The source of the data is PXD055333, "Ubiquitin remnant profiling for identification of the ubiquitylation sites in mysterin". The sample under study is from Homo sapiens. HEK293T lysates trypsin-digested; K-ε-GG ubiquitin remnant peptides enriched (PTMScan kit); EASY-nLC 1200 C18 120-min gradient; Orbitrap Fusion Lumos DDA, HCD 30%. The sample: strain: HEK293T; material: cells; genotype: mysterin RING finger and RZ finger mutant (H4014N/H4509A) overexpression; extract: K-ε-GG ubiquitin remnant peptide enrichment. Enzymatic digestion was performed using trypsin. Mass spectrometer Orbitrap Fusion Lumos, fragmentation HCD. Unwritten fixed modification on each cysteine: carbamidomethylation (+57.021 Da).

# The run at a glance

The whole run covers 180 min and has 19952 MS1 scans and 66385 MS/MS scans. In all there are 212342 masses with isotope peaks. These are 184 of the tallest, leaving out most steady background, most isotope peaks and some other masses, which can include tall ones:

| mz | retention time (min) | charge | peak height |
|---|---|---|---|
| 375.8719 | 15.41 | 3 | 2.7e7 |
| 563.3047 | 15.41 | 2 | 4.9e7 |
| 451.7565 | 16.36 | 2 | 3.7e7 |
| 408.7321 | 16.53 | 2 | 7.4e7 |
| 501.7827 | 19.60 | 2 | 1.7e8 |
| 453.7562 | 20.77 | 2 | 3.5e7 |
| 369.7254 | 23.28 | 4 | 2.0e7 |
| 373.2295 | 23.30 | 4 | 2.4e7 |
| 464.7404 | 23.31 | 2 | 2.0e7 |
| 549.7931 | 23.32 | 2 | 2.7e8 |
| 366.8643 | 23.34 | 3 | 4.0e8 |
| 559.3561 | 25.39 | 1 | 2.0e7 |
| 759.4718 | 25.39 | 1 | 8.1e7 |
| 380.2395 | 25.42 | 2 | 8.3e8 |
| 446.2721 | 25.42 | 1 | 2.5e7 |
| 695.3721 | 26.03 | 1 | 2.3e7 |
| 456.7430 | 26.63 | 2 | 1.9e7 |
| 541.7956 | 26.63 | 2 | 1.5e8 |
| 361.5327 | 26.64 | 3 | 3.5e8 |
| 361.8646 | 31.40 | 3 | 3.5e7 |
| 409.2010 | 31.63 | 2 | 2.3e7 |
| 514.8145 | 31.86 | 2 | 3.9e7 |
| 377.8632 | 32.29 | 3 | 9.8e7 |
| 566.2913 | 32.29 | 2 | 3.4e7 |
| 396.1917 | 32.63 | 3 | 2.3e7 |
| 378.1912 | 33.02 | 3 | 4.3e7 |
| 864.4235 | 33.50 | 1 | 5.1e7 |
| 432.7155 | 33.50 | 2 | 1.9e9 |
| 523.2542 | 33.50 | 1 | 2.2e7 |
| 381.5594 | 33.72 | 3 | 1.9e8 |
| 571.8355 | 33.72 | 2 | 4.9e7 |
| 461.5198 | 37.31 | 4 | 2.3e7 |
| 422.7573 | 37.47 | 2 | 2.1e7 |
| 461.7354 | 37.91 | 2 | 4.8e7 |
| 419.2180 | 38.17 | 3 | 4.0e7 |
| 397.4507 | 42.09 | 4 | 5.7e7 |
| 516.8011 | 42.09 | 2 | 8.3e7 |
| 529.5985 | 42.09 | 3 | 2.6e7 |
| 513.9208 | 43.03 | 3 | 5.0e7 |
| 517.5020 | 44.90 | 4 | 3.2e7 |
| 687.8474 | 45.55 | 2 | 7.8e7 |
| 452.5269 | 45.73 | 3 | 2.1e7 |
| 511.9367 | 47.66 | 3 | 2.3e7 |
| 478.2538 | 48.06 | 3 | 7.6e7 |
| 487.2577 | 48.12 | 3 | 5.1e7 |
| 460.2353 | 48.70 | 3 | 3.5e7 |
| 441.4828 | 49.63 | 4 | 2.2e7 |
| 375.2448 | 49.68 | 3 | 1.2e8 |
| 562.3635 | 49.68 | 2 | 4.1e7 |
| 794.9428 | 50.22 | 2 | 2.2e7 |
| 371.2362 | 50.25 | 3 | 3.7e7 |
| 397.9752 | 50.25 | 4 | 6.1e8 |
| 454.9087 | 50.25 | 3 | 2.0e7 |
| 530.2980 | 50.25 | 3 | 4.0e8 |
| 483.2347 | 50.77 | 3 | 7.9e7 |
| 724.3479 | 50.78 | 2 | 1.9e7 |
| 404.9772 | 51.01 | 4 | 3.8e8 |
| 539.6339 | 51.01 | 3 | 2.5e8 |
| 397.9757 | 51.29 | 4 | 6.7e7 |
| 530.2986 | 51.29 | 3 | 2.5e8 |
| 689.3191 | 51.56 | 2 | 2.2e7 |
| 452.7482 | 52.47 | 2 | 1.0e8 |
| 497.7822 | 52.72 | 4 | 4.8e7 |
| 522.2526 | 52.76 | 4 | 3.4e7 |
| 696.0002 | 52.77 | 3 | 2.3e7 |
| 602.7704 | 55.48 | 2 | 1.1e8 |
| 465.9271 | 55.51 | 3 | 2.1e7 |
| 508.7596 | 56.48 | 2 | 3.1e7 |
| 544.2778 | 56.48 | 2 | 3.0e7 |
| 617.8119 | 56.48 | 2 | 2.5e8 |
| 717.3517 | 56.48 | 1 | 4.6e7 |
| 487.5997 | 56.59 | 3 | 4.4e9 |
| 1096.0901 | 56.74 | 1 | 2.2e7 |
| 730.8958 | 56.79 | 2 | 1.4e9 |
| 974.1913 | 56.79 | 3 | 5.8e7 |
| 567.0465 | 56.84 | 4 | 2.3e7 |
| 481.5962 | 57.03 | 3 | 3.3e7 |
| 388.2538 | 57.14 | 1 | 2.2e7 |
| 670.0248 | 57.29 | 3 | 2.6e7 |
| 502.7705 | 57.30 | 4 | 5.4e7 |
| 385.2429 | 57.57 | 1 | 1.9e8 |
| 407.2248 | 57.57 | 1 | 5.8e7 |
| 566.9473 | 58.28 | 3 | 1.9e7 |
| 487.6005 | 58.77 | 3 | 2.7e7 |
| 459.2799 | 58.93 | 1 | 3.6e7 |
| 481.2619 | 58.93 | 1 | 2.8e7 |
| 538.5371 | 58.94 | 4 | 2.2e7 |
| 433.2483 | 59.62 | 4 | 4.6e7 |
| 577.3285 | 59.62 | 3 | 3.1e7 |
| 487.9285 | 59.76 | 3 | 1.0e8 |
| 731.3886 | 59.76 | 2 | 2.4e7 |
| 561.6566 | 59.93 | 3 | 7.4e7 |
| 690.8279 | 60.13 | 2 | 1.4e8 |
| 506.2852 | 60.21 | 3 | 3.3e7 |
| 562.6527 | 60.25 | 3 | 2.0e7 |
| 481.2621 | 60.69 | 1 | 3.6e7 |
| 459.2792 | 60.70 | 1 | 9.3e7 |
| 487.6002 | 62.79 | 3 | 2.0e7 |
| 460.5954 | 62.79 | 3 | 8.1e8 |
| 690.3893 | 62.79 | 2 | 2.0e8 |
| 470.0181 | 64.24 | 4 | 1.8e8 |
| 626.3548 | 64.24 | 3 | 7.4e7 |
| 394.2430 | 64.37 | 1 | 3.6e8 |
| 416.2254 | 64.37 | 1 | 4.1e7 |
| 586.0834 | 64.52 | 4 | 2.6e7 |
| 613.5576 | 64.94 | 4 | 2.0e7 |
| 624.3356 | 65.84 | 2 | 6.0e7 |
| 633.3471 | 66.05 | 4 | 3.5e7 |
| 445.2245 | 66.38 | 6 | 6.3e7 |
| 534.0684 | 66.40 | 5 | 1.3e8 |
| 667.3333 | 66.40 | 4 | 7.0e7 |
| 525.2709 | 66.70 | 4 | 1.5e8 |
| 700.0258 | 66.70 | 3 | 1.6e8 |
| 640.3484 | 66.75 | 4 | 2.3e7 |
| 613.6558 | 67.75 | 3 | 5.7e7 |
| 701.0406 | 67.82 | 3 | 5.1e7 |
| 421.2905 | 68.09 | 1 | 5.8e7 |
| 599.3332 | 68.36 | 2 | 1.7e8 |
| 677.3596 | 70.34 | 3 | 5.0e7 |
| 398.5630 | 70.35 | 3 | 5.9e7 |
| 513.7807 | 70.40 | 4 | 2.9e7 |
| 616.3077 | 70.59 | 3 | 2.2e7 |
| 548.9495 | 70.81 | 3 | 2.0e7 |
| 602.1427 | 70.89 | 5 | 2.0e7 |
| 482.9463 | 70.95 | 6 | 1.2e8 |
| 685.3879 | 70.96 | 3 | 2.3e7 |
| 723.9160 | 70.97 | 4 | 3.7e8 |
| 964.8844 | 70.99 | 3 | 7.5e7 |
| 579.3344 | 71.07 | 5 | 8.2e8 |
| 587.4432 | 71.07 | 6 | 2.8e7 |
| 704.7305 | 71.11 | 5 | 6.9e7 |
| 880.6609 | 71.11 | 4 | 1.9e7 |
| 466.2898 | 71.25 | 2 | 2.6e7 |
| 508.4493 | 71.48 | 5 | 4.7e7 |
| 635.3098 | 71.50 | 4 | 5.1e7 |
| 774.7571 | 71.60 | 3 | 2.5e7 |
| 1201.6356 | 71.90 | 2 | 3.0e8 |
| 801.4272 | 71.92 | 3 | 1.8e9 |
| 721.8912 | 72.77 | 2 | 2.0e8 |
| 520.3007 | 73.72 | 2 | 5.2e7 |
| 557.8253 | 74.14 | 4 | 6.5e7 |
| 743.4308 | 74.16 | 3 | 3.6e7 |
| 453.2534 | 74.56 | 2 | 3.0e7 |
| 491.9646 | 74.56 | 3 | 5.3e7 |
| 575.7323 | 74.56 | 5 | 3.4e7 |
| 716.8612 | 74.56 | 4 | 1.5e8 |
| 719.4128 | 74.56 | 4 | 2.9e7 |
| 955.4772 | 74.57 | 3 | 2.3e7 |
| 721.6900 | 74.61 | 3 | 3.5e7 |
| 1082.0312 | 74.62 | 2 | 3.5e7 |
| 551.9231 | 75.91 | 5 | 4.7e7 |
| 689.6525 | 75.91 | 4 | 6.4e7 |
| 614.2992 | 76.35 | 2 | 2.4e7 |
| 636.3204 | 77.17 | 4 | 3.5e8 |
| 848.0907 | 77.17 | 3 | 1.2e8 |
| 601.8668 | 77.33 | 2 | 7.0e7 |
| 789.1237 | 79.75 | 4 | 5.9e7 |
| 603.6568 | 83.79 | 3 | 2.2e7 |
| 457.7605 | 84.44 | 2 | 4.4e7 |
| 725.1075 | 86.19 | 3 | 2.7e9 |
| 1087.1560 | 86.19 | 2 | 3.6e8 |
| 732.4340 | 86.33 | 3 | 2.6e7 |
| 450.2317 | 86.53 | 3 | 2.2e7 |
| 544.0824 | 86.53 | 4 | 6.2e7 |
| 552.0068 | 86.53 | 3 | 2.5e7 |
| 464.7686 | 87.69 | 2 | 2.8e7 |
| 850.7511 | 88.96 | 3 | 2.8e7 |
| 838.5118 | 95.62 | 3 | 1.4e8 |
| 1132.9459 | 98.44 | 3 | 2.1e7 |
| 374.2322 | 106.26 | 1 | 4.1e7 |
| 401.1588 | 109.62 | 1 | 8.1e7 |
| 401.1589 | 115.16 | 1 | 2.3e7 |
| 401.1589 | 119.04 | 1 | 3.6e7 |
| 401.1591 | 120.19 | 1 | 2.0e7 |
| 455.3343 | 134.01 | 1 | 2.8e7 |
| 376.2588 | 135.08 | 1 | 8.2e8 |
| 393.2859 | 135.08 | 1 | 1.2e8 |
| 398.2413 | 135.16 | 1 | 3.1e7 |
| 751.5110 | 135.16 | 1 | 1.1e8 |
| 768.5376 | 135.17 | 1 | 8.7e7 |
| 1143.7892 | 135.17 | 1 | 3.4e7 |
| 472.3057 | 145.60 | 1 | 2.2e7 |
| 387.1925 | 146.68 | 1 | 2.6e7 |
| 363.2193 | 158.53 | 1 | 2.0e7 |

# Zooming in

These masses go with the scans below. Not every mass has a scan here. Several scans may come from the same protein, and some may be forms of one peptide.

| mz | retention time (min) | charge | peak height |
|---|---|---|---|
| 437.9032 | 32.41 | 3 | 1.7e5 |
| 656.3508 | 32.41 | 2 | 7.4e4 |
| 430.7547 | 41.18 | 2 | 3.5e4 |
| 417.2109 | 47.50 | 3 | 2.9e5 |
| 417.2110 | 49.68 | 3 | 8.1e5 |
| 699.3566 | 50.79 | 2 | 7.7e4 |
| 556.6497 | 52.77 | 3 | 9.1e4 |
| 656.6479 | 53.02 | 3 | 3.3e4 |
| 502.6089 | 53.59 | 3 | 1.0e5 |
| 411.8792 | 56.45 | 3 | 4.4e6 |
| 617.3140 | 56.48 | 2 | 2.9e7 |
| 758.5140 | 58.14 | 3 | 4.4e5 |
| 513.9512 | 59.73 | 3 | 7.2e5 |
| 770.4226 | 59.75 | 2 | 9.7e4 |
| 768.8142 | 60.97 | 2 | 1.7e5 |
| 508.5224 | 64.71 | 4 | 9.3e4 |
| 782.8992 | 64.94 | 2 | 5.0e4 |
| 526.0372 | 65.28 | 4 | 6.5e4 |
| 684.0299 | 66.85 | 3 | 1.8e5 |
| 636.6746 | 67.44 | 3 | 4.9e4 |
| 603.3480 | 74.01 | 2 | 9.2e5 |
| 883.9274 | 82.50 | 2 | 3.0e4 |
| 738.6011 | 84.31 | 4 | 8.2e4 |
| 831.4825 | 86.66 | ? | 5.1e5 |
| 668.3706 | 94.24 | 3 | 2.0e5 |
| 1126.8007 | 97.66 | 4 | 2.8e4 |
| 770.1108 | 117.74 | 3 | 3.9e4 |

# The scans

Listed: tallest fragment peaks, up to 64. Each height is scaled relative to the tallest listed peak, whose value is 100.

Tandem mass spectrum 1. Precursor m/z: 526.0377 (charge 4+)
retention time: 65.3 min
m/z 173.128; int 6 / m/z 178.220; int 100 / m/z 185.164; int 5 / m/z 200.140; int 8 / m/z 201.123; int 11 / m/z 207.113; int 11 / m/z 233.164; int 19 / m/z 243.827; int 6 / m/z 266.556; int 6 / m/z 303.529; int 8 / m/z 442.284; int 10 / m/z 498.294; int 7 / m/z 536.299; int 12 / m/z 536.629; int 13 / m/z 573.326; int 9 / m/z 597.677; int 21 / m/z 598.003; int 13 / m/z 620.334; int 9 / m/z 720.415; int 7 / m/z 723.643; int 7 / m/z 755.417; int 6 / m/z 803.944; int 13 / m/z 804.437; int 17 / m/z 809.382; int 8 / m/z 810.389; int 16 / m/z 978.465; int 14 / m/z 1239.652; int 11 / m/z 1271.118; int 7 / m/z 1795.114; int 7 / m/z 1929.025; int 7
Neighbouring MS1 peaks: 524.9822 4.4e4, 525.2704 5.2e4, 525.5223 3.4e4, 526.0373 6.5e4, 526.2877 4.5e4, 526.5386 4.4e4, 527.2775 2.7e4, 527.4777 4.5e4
Assigned peaks: 442.284 (y4), 573.326 (y5), 1239.652 (y10), 620.334 (y10 2+), 755.417 (y13 2+), 803.944 (y14 2+), 536.299 (y14 3+), 233.164 (a2), 536.629 (y14 3+ iso1)
Assignment: LFSFPAAKPK[GG]EPTMVAPR (prob. 85%)
Protein: Inverted formin-2 (INF2, Q27J81)

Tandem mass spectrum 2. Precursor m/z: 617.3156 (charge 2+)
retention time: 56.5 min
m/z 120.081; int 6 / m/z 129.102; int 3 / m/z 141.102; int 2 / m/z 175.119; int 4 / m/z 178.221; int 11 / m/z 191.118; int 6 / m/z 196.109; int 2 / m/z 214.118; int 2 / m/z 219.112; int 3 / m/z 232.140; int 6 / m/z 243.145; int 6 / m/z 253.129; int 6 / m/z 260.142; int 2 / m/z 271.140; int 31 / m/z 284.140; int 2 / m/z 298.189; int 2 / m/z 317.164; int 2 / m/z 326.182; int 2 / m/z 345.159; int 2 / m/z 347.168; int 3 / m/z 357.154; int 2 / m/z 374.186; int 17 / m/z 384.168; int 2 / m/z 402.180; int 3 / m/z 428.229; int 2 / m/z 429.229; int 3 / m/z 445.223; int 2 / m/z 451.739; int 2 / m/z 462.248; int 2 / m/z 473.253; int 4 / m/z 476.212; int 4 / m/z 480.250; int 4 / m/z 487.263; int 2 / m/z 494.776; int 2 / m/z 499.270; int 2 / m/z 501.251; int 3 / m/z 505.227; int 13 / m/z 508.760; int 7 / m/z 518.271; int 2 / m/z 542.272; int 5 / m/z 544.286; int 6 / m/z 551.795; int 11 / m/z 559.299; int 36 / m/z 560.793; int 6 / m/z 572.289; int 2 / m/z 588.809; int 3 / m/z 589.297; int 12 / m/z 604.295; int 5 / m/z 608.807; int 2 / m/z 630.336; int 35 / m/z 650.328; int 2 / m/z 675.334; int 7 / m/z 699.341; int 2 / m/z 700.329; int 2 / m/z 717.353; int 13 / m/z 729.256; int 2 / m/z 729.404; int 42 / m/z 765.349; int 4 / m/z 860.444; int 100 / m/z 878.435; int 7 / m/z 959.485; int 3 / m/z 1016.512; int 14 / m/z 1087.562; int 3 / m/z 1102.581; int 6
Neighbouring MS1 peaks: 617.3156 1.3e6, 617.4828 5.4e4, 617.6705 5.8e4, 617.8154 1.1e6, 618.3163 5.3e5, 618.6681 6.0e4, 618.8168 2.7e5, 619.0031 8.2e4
Assigned peaks: 175.119 (y1), 462.248 (y3), 559.299 (y4), 630.336 (y5), 729.404 (y6), 860.444 (y7), 1102.581 (y8), 551.795 (y8 2+), 374.186 (b2), 505.227 (b3), 604.295 (b4), 675.334 (b5), 445.223 (y3-NH3), 542.272 (y4-NH3), 608.807 (precursor-NH3 2+), 284.140 (int PW), 473.253 (int K[GG]MV)
Assignment: MK[GG]MVAPWTR (prob. 99%)
Protein: Lysosomal-associated transmembrane protein 4B (LAPTM4B, Q86VI4)

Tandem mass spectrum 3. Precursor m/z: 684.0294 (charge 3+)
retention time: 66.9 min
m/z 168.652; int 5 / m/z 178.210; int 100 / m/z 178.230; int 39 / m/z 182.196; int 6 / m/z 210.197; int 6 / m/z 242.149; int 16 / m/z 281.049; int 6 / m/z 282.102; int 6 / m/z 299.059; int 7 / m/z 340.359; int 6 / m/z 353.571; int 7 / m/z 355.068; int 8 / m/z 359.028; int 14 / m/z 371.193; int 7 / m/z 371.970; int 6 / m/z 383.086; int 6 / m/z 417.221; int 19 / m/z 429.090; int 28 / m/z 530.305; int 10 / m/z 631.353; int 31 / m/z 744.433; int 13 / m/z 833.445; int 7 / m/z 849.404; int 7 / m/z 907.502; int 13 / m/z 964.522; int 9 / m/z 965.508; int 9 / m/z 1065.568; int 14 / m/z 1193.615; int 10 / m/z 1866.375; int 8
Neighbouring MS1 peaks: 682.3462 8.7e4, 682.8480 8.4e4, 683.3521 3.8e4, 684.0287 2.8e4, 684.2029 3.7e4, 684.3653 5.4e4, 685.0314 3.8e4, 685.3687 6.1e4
Assigned peaks: 417.221 (y4), 530.305 (y5), 631.353 (y6), 744.433 (y7), 907.502 (y8), 964.522 (y9), 1065.568 (y10), 242.149 (b2), 371.193 (b3)
Assignment: LQEIMK[GG]QTGYLTIGGQR (prob. 99%)
Protein: Dual specificity mitogen-activated protein kinase kinase 7 (MAP2K7, O14733)

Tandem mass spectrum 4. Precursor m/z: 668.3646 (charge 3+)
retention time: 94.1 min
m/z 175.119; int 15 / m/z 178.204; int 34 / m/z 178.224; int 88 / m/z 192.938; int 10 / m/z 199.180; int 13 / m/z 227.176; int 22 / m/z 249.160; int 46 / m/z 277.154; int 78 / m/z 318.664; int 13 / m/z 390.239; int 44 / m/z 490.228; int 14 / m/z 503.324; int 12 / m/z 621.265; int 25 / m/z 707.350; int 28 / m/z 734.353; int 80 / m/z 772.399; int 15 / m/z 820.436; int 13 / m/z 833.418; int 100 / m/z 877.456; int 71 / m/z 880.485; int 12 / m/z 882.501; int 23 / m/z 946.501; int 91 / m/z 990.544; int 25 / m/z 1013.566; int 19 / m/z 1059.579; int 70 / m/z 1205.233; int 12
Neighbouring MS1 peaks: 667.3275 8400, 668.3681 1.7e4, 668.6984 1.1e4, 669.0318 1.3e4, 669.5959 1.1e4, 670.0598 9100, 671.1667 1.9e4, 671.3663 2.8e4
Assigned peaks: 175.119 (y1), 707.350 (y6), 820.436 (y7), 877.456 (y8), 990.544 (y9), 882.501 (b7)
Assignment: K[GG]ILDIANMLGLSNTVMR (prob. 90%)
Protein: Golgi SNAP receptor complex member 2 (GOSR2, O14653)

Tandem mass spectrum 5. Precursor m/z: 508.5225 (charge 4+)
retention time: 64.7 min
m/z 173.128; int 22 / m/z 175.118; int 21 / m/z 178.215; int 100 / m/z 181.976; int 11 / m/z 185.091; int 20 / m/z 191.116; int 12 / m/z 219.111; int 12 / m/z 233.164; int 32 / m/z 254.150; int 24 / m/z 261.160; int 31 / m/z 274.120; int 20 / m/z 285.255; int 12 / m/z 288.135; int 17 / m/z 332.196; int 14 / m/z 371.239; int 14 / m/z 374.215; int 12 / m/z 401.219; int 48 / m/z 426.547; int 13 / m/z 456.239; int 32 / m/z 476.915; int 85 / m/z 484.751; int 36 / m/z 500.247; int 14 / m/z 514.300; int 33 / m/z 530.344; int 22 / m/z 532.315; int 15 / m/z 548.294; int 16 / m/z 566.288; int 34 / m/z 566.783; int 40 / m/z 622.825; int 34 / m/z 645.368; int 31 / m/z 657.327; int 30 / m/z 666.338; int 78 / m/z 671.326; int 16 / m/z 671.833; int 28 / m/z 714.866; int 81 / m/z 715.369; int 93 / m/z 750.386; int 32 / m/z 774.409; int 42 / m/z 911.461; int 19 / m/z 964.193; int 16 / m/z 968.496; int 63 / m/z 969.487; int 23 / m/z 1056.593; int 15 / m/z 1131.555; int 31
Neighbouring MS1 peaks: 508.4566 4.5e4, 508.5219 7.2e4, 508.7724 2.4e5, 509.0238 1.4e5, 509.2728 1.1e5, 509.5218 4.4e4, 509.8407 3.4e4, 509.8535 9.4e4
Assigned peaks: 175.118 (y1), 530.344 (y3), 645.368 (y4), 774.409 (y5), 911.461 (y6), 456.239 (y6 2+), 968.496 (y7), 484.751 (y7 2+), 1131.555 (y8), 566.288 (y8 2+), 622.825 (y9 2+), 666.338 (y10 2+), 714.866 (y11 2+), 476.915 (y11 3+), 750.386 (y12 2+), 261.160 (b2), 332.196 (b3), 532.315 (b5), 657.327 (y10-H2O 2+), 401.219 (b4-H2O), 514.300 (b5-H2O), 233.164 (a2), 185.091 (int PS), 191.116 (int FA-CO), 219.111 (int FA), 715.369 (y11 2+ iso1)
Assignment: IFASIAPSIYGHEDIK[GG]R (prob. 99%)
Protein: DNA replication licensing factor MCM2 (MCM2, P49736)

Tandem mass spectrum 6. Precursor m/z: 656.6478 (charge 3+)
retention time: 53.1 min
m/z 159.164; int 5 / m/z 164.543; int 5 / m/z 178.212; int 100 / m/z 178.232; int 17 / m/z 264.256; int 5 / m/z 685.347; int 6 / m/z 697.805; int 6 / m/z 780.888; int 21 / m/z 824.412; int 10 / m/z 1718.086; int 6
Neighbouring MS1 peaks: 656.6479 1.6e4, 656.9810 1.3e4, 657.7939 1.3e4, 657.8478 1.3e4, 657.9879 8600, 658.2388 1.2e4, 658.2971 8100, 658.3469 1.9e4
Assigned peaks: 780.888 (y13 2+), 824.412 (y14 2+)
Assignment: [Acetyl]-MFSPDQENHPSK[GG]APVK (prob. 40%); or [Acetyl]-MFSPDQENHPSKAPVK[GG] (prob. 20%)
Localization is not certain.
Protein: E3 ubiquitin-protein ligase pellino homolog 1 (PELI1, Q96FA3), if the peptide is right

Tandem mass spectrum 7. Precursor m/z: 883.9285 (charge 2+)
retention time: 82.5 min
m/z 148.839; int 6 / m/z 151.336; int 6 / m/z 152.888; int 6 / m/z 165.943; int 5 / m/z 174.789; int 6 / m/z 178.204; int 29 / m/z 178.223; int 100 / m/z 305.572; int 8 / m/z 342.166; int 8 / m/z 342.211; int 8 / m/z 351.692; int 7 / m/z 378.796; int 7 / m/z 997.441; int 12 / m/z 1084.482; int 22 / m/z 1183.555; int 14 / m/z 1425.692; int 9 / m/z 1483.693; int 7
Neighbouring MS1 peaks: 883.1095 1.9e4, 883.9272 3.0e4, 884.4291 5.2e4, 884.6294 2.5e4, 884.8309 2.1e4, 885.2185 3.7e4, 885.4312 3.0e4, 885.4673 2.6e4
Assigned peaks: 1084.482 (y8), 1183.555 (y9), 1425.692 (y10), 342.166 (b3)
Assignment: [Acetyl]-GEIK[GG]VSPDYNWFR (prob. 90%)
Protein: Maspardin (SPG21, Q9NZD8)

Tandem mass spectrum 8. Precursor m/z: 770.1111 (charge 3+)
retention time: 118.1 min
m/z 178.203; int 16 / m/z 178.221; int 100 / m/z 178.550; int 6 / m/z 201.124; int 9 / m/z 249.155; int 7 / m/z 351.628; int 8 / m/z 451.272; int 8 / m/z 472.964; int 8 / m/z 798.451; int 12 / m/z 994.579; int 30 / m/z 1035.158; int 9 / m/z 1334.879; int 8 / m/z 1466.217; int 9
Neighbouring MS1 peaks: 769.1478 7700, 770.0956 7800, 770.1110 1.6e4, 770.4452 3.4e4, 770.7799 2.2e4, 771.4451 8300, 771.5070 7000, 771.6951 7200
Assigned peaks: 451.272 (y3), 798.451 (y6), 994.579 (y8), 201.124 (b2)
Assignment: SLVQHILSLVSHPVLSFLYR (prob. 60%)
Protein: Gamma-tubulin complex component 3 (TUBGCP3, Q96CW5), if the peptide is right

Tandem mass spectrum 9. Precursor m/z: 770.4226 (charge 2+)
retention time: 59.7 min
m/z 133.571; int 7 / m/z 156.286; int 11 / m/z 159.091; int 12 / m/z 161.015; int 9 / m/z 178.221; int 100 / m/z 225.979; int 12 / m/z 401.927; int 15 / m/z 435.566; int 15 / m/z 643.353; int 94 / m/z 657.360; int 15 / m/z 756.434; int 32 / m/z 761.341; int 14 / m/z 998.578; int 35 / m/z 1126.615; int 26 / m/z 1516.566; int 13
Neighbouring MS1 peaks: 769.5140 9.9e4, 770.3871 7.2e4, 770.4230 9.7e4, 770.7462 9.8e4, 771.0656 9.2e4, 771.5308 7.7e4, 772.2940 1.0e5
Assigned peaks: 643.353 (y6), 756.434 (y7), 998.578 (y8), 1126.615 (y9), 159.091 (imm W)
Assignment: LNWQK[GG]LPSNVAR (prob. 90%)
Protein: Inverted formin-2 (INF2, Q27J81)

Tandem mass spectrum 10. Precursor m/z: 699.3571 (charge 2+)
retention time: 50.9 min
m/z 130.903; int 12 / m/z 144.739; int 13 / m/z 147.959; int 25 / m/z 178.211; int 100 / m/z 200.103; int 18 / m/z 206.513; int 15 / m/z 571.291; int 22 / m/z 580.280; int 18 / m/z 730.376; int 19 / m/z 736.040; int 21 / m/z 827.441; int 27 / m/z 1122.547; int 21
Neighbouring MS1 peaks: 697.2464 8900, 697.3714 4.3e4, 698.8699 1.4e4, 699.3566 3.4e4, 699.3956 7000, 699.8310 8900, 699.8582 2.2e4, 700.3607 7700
Assigned peaks: 730.376 (y7), 827.441 (y8), 200.103 (b3), 571.291 (b5), 1122.547 (b10)
Assignment: GAAK[GG]EPPPPYVSA (prob. 75%)
Protein: Lysosomal-associated transmembrane protein 4B (LAPTM4B, Q86VI4), if the peptide is right

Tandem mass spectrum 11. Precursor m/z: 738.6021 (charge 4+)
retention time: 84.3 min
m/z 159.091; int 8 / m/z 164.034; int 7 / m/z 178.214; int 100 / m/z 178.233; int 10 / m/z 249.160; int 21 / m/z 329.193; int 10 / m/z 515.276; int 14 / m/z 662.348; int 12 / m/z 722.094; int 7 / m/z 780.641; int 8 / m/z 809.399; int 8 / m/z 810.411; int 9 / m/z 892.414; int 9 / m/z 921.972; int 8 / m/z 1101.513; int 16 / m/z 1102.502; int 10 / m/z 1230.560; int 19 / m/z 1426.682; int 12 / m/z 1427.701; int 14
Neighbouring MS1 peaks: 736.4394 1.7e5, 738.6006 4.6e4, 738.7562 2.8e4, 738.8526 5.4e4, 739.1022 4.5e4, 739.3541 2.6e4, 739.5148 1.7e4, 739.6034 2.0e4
Assigned peaks: 329.193 (y3), 515.276 (y4), 662.348 (y5), 809.399 (y6), 1101.513 (y8), 1230.560 (y9), 1426.682 (y11), 892.414 (y20 3+), 249.160 (a2), 159.091 (imm W)
Assignment: YLDYRPVTDCK[GG]PVEYEFFWGPR (prob. 90%)
Protein: Melanoma-associated antigen E1 (MAGEE1, Q9HCI5)

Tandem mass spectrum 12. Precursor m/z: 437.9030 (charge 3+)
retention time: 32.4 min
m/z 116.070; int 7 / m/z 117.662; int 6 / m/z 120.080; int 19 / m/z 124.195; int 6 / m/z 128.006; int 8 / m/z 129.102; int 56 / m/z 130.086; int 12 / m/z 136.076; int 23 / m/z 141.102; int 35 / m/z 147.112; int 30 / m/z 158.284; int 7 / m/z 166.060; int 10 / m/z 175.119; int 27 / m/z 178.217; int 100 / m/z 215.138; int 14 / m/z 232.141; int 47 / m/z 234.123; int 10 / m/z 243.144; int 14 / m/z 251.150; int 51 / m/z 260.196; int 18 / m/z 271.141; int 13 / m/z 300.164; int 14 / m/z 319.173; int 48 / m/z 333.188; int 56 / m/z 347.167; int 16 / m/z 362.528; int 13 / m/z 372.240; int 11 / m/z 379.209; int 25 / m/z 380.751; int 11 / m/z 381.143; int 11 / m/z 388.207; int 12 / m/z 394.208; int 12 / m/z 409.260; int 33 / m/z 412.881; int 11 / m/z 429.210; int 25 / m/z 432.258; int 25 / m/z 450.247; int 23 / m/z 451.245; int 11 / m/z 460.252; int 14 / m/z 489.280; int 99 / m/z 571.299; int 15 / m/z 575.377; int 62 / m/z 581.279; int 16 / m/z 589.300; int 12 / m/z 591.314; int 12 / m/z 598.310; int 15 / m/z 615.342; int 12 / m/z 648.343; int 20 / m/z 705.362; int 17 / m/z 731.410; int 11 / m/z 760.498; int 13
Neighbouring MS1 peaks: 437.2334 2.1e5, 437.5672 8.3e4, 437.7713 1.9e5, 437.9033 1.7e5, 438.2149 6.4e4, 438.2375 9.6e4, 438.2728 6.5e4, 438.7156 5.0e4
Assigned peaks: 175.119 (y1), 333.188 (y3), 432.258 (y4), 489.280 (y5), 731.410 (y6), 251.150 (b2), 379.209 (b3), 450.247 (b4), 581.279 (b5)
Assignment: LHQAMK[GG]GVGTR (prob. 99%)
Protein: Annexin A1 (ANXA1, P04083)

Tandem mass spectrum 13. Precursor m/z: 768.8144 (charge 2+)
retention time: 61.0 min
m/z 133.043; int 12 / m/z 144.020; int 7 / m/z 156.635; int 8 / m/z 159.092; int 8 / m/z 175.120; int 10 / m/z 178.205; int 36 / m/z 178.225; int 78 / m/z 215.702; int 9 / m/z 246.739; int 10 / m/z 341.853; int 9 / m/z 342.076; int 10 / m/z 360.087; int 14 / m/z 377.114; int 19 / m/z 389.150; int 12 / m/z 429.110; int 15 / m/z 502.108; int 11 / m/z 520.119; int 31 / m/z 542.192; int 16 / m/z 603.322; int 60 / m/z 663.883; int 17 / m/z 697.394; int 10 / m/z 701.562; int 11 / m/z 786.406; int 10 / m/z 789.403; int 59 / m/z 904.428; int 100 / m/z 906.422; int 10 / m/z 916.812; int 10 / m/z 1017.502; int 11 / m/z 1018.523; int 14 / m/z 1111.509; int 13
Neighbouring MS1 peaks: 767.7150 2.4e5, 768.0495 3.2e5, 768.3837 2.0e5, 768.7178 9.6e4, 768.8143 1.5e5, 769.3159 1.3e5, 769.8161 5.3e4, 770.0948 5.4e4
Assigned peaks: nothing assigned
Assignment: no reliable match

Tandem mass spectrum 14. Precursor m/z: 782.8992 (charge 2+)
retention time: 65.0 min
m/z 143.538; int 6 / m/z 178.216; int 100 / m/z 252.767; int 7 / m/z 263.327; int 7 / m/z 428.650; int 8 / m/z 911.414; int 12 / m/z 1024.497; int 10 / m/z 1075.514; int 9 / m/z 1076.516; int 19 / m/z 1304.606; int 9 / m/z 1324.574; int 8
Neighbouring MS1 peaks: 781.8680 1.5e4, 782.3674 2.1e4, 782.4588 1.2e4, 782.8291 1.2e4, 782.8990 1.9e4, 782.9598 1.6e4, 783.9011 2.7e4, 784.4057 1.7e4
Assigned peaks: 911.414 (y8), 1024.497 (y9), 1076.516 (b8)
Assignment: GQIK[GG]LCDFGISGR (prob. 90%)
Protein: Dual specificity mitogen-activated protein kinase kinase 7 (MAP2K7, O14733)

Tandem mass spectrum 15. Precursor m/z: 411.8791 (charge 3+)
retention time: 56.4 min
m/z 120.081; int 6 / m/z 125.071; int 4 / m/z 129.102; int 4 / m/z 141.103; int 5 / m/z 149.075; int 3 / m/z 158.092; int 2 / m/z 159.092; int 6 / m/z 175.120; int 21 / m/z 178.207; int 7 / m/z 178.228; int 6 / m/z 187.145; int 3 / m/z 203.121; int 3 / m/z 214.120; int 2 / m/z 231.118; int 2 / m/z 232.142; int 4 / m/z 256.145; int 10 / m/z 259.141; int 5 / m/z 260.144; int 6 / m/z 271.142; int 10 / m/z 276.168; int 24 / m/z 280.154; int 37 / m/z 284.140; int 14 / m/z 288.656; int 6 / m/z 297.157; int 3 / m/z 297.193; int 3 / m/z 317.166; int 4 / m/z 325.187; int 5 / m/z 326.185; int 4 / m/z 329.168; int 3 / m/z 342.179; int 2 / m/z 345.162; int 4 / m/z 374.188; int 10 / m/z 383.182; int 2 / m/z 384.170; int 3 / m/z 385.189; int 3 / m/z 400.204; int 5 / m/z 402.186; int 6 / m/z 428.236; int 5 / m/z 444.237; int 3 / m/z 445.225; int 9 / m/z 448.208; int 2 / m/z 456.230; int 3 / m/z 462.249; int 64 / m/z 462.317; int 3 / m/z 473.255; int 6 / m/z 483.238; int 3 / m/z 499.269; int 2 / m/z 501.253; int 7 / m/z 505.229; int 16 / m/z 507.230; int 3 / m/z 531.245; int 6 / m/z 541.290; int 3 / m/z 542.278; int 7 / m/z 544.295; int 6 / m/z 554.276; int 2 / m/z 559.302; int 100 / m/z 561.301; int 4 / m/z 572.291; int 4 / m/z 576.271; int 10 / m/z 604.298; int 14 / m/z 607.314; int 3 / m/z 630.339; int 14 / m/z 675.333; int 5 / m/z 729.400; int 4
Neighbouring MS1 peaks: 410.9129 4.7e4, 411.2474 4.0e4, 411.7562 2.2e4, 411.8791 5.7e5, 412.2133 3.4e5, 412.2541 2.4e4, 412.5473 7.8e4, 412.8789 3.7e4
The same neutral mass as scan 2, at another charge and at about the same time. The peaks in common include scan 2's b2, b3, b4, b5, y1, y3, y4 and y5.
Assigned peaks: 175.120 (y1), 276.168 (y2), 462.249 (y3), 559.302 (y4), 280.154 (y4 2+), 630.339 (y5), 374.188 (b2), 505.229 (b3), 604.298 (b4), 675.333 (b5), 158.092 (y1-NH3), 259.141 (y2-NH3), 444.237 (y3-H2O), 445.225 (y3-NH3), 541.290 (y4-H2O), 542.278 (y4-NH3), 329.168 (b5-H2O 2+), 203.121 (int MV-CO), 231.118 (int MV), 256.145 (int PW-CO), 284.140 (int PW), 385.189 (int PWT), 473.255 (int K[GG]MV), 544.295 (int K[GG]MVA), 159.092 (imm W)
Assignment: MK[GG]MVAPWTR (prob. 99%)
Protein: Lysosomal-associated transmembrane protein 4B (LAPTM4B, Q86VI4)

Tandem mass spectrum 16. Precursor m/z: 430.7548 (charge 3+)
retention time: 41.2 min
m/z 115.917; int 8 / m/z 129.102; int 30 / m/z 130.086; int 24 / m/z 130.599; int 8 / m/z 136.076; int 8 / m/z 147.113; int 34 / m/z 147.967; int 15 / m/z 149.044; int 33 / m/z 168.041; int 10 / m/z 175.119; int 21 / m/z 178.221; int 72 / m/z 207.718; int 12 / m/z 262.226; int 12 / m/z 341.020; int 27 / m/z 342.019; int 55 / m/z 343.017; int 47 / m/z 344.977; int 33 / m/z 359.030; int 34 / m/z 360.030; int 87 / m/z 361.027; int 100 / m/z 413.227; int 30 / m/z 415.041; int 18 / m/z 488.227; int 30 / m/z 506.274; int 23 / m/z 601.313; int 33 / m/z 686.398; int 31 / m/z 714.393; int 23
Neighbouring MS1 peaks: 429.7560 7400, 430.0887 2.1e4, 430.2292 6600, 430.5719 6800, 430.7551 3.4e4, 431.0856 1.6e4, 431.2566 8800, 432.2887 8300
Assigned peaks: nothing assigned
Assignment: no peptide assigned

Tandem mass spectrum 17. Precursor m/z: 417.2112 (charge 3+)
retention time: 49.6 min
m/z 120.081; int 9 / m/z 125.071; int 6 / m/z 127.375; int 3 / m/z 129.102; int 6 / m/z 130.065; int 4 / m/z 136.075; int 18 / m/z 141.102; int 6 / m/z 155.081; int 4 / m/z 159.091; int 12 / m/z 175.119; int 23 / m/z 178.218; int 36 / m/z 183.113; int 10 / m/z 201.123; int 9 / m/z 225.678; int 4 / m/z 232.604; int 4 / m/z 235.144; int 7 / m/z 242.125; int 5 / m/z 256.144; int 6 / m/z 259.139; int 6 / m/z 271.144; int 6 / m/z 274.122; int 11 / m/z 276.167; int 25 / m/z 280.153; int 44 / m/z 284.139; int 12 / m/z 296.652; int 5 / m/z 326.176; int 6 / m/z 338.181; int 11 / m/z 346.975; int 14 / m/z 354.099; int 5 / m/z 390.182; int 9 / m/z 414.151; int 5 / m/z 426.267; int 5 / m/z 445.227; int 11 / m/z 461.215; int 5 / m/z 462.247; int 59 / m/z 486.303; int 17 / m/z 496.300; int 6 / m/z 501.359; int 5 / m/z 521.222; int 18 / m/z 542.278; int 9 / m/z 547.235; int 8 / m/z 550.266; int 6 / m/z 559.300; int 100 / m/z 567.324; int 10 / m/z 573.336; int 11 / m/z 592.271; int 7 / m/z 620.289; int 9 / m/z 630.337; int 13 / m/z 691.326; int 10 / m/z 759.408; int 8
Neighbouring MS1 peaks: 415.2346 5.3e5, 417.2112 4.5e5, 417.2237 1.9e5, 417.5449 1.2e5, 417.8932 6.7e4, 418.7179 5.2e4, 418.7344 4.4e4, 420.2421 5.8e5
Against scan 2, the neutral mass is about 16.00 Da heavier. Recurring here: scan 2's y1, y3, y4 and y5. Moved by the same mass: that scan's b2 to 390.182, b3 to 521.222, b4 to 620.289, b5 to 691.326.
Assigned peaks: 175.119 (y1), 276.167 (y2), 462.247 (y3), 559.300 (y4), 280.153 (y4 2+), 630.337 (y5), 390.182 (b2), 521.222 (b3), 620.289 (b4), 691.326 (b5), 259.139 (y2-NH3), 542.278 (y4-NH3), 256.144 (int PW-CO), 284.139 (int PW), 159.091 (imm W)
Assignment: M[Oxidation]K[GG]MVAPWTR (prob. 90%); or MK[GG]M[Oxidation]VAPWTR (prob. 10%)
Localization is not certain.
Protein: Lysosomal-associated transmembrane protein 4B (LAPTM4B, Q86VI4)

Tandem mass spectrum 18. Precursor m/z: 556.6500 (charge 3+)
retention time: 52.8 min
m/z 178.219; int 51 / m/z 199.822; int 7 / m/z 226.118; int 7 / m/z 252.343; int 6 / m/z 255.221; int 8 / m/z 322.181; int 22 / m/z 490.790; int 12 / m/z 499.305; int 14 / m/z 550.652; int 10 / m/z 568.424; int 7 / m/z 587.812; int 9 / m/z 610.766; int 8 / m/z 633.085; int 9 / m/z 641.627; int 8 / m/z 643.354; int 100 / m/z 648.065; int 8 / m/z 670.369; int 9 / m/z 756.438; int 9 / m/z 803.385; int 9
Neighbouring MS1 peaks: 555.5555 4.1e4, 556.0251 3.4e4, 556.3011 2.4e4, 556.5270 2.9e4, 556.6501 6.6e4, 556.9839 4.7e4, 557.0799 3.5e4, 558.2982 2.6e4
Assigned peaks: 643.354 (y6), 322.181 (y6 2+), 756.438 (y7), 670.369 (b5), 490.790 (y8-H2O 2+), 550.652 (precursor-H2O 3+)
Assignment: KLNWQK[GG]LPSNVAR (prob. 70%); or K[GG]LNWQKLPSNVAR (prob. 15%)
Localization is not certain.
Protein: Inverted formin-2 (INF2, Q27J81)

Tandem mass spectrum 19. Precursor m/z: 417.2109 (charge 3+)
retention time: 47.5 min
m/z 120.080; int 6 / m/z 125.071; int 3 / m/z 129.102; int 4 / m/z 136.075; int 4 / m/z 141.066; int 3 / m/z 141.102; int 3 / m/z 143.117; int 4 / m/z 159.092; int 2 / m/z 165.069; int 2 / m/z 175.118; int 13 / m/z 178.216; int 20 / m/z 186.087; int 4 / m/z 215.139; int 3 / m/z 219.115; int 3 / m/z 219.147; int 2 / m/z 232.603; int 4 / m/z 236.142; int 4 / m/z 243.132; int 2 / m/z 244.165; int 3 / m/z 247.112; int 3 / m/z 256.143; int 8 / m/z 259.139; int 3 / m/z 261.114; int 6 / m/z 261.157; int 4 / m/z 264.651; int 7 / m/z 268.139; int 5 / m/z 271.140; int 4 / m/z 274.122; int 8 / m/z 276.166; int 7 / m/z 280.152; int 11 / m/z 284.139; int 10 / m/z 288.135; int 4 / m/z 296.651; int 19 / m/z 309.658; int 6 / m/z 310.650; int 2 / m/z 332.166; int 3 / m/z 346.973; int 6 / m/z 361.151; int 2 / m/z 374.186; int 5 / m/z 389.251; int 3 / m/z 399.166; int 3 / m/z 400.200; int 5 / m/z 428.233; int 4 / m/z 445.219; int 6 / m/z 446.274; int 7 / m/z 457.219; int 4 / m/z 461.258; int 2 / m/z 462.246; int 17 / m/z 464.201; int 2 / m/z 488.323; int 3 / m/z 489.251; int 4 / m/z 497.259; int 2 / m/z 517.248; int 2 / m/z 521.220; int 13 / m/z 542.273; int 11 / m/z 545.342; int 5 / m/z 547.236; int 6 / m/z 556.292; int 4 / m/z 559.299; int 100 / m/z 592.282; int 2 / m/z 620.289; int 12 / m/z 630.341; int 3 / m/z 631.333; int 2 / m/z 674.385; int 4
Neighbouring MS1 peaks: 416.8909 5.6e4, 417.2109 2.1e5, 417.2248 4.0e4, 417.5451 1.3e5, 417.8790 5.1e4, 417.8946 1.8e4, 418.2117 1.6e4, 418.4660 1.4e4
Same precursor as scan 17, but 2 min earlier. A modification may sit on another residue here, which would move the fragments between the two sites. The peaks in common include that scan's b3, b4, y1, y2, y3, y4, y4 2+ and y5.
Assigned peaks: 175.118 (y1), 276.166 (y2), 462.246 (y3), 559.299 (y4), 280.152 (y4 2+), 630.341 (y5), 374.186 (b2), 521.220 (b3), 261.114 (b3 2+), 620.289 (b4), 310.650 (b4 2+), 259.139 (y2-NH3), 445.219 (y3-NH3), 542.273 (y4-NH3), 457.219 (b3-CH4SO), 556.292 (b4-CH4SO), 219.115 (int M[Oxidation]V-CO), 247.112 (int M[Oxidation]V), 256.143 (int PW-CO), 284.139 (int PW), 288.135 (int WT), 489.251 (int K[GG]M[Oxidation]V), 159.092 (imm W)
Assignment: MK[GG]M[Oxidation]VAPWTR (prob. 95%)
Protein: Lysosomal-associated transmembrane protein 4B (LAPTM4B, Q86VI4)

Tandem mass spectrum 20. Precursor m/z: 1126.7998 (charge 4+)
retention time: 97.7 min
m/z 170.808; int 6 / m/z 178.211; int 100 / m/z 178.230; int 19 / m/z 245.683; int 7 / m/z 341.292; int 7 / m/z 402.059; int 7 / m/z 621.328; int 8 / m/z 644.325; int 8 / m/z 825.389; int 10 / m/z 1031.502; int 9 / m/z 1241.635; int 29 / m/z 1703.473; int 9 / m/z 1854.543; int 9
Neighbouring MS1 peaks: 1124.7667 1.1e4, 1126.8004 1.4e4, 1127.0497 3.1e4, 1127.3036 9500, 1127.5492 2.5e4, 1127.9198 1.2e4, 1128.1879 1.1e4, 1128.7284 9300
Assigned peaks: 644.325 (y6), 1031.502 (y10), 1241.635 (y12), 621.328 (y12 2+)
Assignment: ISPEDTHLAVSQPLTEMFTSSFCK[GG]NDVLPLSNSVPEDVGK picked at isotope +1 (prob. 60%)
Protein: Small glutamine-rich tetratricopeptide repeat-containing protein beta (SGTB, Q96EQ0), if the peptide is right

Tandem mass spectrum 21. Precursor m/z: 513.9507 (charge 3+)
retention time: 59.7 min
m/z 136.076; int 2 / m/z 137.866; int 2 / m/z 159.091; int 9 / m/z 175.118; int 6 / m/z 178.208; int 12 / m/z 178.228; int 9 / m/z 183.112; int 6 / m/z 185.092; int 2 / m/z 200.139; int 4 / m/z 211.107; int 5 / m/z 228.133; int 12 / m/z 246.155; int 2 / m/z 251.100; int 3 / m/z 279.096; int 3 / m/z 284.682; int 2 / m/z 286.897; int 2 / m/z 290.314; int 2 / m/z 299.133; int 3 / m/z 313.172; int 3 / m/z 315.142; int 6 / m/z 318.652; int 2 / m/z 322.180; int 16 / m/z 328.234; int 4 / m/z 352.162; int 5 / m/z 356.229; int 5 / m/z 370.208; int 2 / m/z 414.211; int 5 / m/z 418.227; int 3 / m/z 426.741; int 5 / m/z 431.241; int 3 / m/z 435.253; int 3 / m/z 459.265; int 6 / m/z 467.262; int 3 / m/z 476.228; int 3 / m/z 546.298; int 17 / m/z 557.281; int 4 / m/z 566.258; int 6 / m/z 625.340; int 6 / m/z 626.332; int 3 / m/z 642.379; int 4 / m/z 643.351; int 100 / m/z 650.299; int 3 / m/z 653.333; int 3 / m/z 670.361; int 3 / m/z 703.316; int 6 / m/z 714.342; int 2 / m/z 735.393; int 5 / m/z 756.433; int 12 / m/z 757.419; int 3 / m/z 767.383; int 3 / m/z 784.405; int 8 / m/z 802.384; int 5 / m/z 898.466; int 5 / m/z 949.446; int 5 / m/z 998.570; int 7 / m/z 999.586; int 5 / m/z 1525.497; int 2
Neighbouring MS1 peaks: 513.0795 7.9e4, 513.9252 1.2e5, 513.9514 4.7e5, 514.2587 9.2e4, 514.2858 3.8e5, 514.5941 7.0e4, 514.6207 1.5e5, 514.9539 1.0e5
The same neutral mass as scan 9, in a different charge state and at about the same time. Shared peaks include that scan's y6, y7 and y8.
Assigned peaks: 175.118 (y1), 246.155 (y2), 459.265 (y4), 546.298 (y5), 643.351 (y6), 322.180 (y6 2+), 756.433 (y7), 998.570 (y8), 228.133 (b2), 414.211 (b3), 784.405 (b5), 625.340 (y6-H2O), 313.172 (y6-H2O 2+), 370.208 (y7-NH3 2+), 211.107 (b2-NH3), 767.383 (b5-NH3), 200.139 (a2), 185.092 (int PS), 299.133 (int PSN), 315.142 (int WQ), 328.234 (int K[GG]L-CO), 356.229 (int K[GG]L), 557.281 (int WQK[GG]), 670.361 (int WQK[GG]L), 159.091 (imm W)
Assignment: LNWQK[GG]LPSNVAR (prob. 99%)
Protein: Inverted formin-2 (INF2, Q27J81)

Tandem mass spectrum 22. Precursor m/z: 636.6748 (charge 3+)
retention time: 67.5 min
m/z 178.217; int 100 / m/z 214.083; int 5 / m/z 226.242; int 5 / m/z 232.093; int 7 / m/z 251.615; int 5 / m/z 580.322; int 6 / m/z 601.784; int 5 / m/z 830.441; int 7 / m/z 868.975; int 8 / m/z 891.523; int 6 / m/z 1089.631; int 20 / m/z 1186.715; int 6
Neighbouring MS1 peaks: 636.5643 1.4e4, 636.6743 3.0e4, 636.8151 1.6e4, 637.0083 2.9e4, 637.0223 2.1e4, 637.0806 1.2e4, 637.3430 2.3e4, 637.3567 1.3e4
Assigned peaks: 891.523 (y6), 1089.631 (y8), 232.093 (b3), 830.441 (y14-NH3 2+), 214.083 (b3-H2O)
Assignment: SSGASVTTQPTEFKIK[GG]L (prob. 30%); or SSGASVTTQPTEFK[GG]IKL (prob. 25%)
Localization is not certain.
Protein: Polymerase delta-interacting protein 3 (POLDIP3, Q9BY77), if the peptide is right

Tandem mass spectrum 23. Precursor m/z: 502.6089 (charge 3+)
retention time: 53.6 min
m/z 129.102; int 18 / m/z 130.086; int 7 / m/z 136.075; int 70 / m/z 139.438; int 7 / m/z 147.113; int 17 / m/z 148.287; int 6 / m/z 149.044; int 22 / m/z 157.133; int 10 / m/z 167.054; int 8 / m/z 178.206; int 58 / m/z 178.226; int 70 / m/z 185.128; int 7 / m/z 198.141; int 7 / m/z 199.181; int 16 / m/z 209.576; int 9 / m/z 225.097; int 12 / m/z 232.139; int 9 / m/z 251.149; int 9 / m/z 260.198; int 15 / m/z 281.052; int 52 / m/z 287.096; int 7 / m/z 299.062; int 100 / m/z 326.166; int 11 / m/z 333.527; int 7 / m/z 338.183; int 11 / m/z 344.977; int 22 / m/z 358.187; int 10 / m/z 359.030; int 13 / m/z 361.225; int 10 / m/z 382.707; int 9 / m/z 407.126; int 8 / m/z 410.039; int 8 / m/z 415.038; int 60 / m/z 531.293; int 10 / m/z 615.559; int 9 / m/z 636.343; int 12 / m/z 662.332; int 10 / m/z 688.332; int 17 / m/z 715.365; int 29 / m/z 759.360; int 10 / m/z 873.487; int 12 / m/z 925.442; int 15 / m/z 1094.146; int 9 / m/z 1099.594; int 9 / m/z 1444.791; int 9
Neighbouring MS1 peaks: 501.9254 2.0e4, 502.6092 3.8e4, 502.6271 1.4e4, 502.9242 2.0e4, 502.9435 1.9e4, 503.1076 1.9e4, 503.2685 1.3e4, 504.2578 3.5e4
Assigned peaks: nothing assigned
Assignment: unassigned

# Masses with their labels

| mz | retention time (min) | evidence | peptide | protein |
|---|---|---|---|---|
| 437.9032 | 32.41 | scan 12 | LHQAMK[GG]GVGTR | ANXA1 |
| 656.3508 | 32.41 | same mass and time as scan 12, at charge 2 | LHQAMK[GG]GVGTR | ANXA1 |
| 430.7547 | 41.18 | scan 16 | not assigned | - |
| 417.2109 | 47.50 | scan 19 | MK[GG]M[Oxidation]VAPWTR | LAPTM4B |
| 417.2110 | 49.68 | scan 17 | M[Oxidation]K[GG]MVAPWTR (site uncertain) | LAPTM4B |
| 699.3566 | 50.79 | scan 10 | GAAK[GG]EPPPPYVSA (uncertain) | LAPTM4B, if the peptide is right |
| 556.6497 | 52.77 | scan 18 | KLNWQK[GG]LPSNVAR (site uncertain) | INF2 |
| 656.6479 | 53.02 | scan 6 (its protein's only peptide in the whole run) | [Acetyl]-MFSPDQENHPSK[GG]APVK (only a guess) | PELI1, if the peptide is right (rests on one peptide) |
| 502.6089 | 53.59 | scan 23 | not assigned | - |
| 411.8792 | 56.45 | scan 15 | MK[GG]MVAPWTR | LAPTM4B |
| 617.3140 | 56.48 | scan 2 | MK[GG]MVAPWTR | LAPTM4B |
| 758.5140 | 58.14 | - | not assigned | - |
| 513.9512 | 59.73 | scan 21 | LNWQK[GG]LPSNVAR | INF2 |
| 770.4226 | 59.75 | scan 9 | LNWQK[GG]LPSNVAR | INF2 |
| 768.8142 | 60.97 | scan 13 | not assigned | - |
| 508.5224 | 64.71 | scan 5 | IFASIAPSIYGHEDIK[GG]R | MCM2 |
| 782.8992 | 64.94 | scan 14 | GQIK[GG]LCDFGISGR | MAP2K7 |
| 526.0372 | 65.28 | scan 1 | LFSFPAAKPK[GG]EPTMVAPR | INF2 |
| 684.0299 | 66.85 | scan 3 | LQEIMK[GG]QTGYLTIGGQR | MAP2K7 |
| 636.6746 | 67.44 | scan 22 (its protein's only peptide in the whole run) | SSGASVTTQPTEFKIK[GG]L (only a guess) | POLDIP3, if the peptide is right (rests on one peptide) |
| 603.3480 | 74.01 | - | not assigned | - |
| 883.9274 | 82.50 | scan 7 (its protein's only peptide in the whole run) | [Acetyl]-GEIK[GG]VSPDYNWFR | SPG21 (rests on one peptide) |
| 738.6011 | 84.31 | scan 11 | YLDYRPVTDCK[GG]PVEYEFFWGPR | MAGEE1 |
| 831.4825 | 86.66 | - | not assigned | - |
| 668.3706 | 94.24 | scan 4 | K[GG]ILDIANMLGLSNTVMR | GOSR2 |
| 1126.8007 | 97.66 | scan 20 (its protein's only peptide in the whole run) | ISPEDTHLAVSQPLTEMFTSSFCK[GG]NDVLPLSNSVPEDVGK picked at isotope +1 (uncertain) | SGTB, if the peptide is right (rests on one peptide) |
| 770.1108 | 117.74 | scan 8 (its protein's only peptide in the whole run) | SLVQHILSLVSHPVLSFLYR (uncertain) | TUBGCP3, if the peptide is right (rests on one peptide) |

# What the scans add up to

- Scans 1, 9, 18 and 21: 3 peptides of Inverted formin-2 (INF2, Q27J81). These scans cover residues 566-578 and 605-622 of its 1249 residues.
- Scans 3 and 14: 2 peptides of Dual specificity mitogen-activated protein kinase kinase 7 (MAP2K7, O14733). These scans cover residues 96-112 and 255-267 of its 419 residues.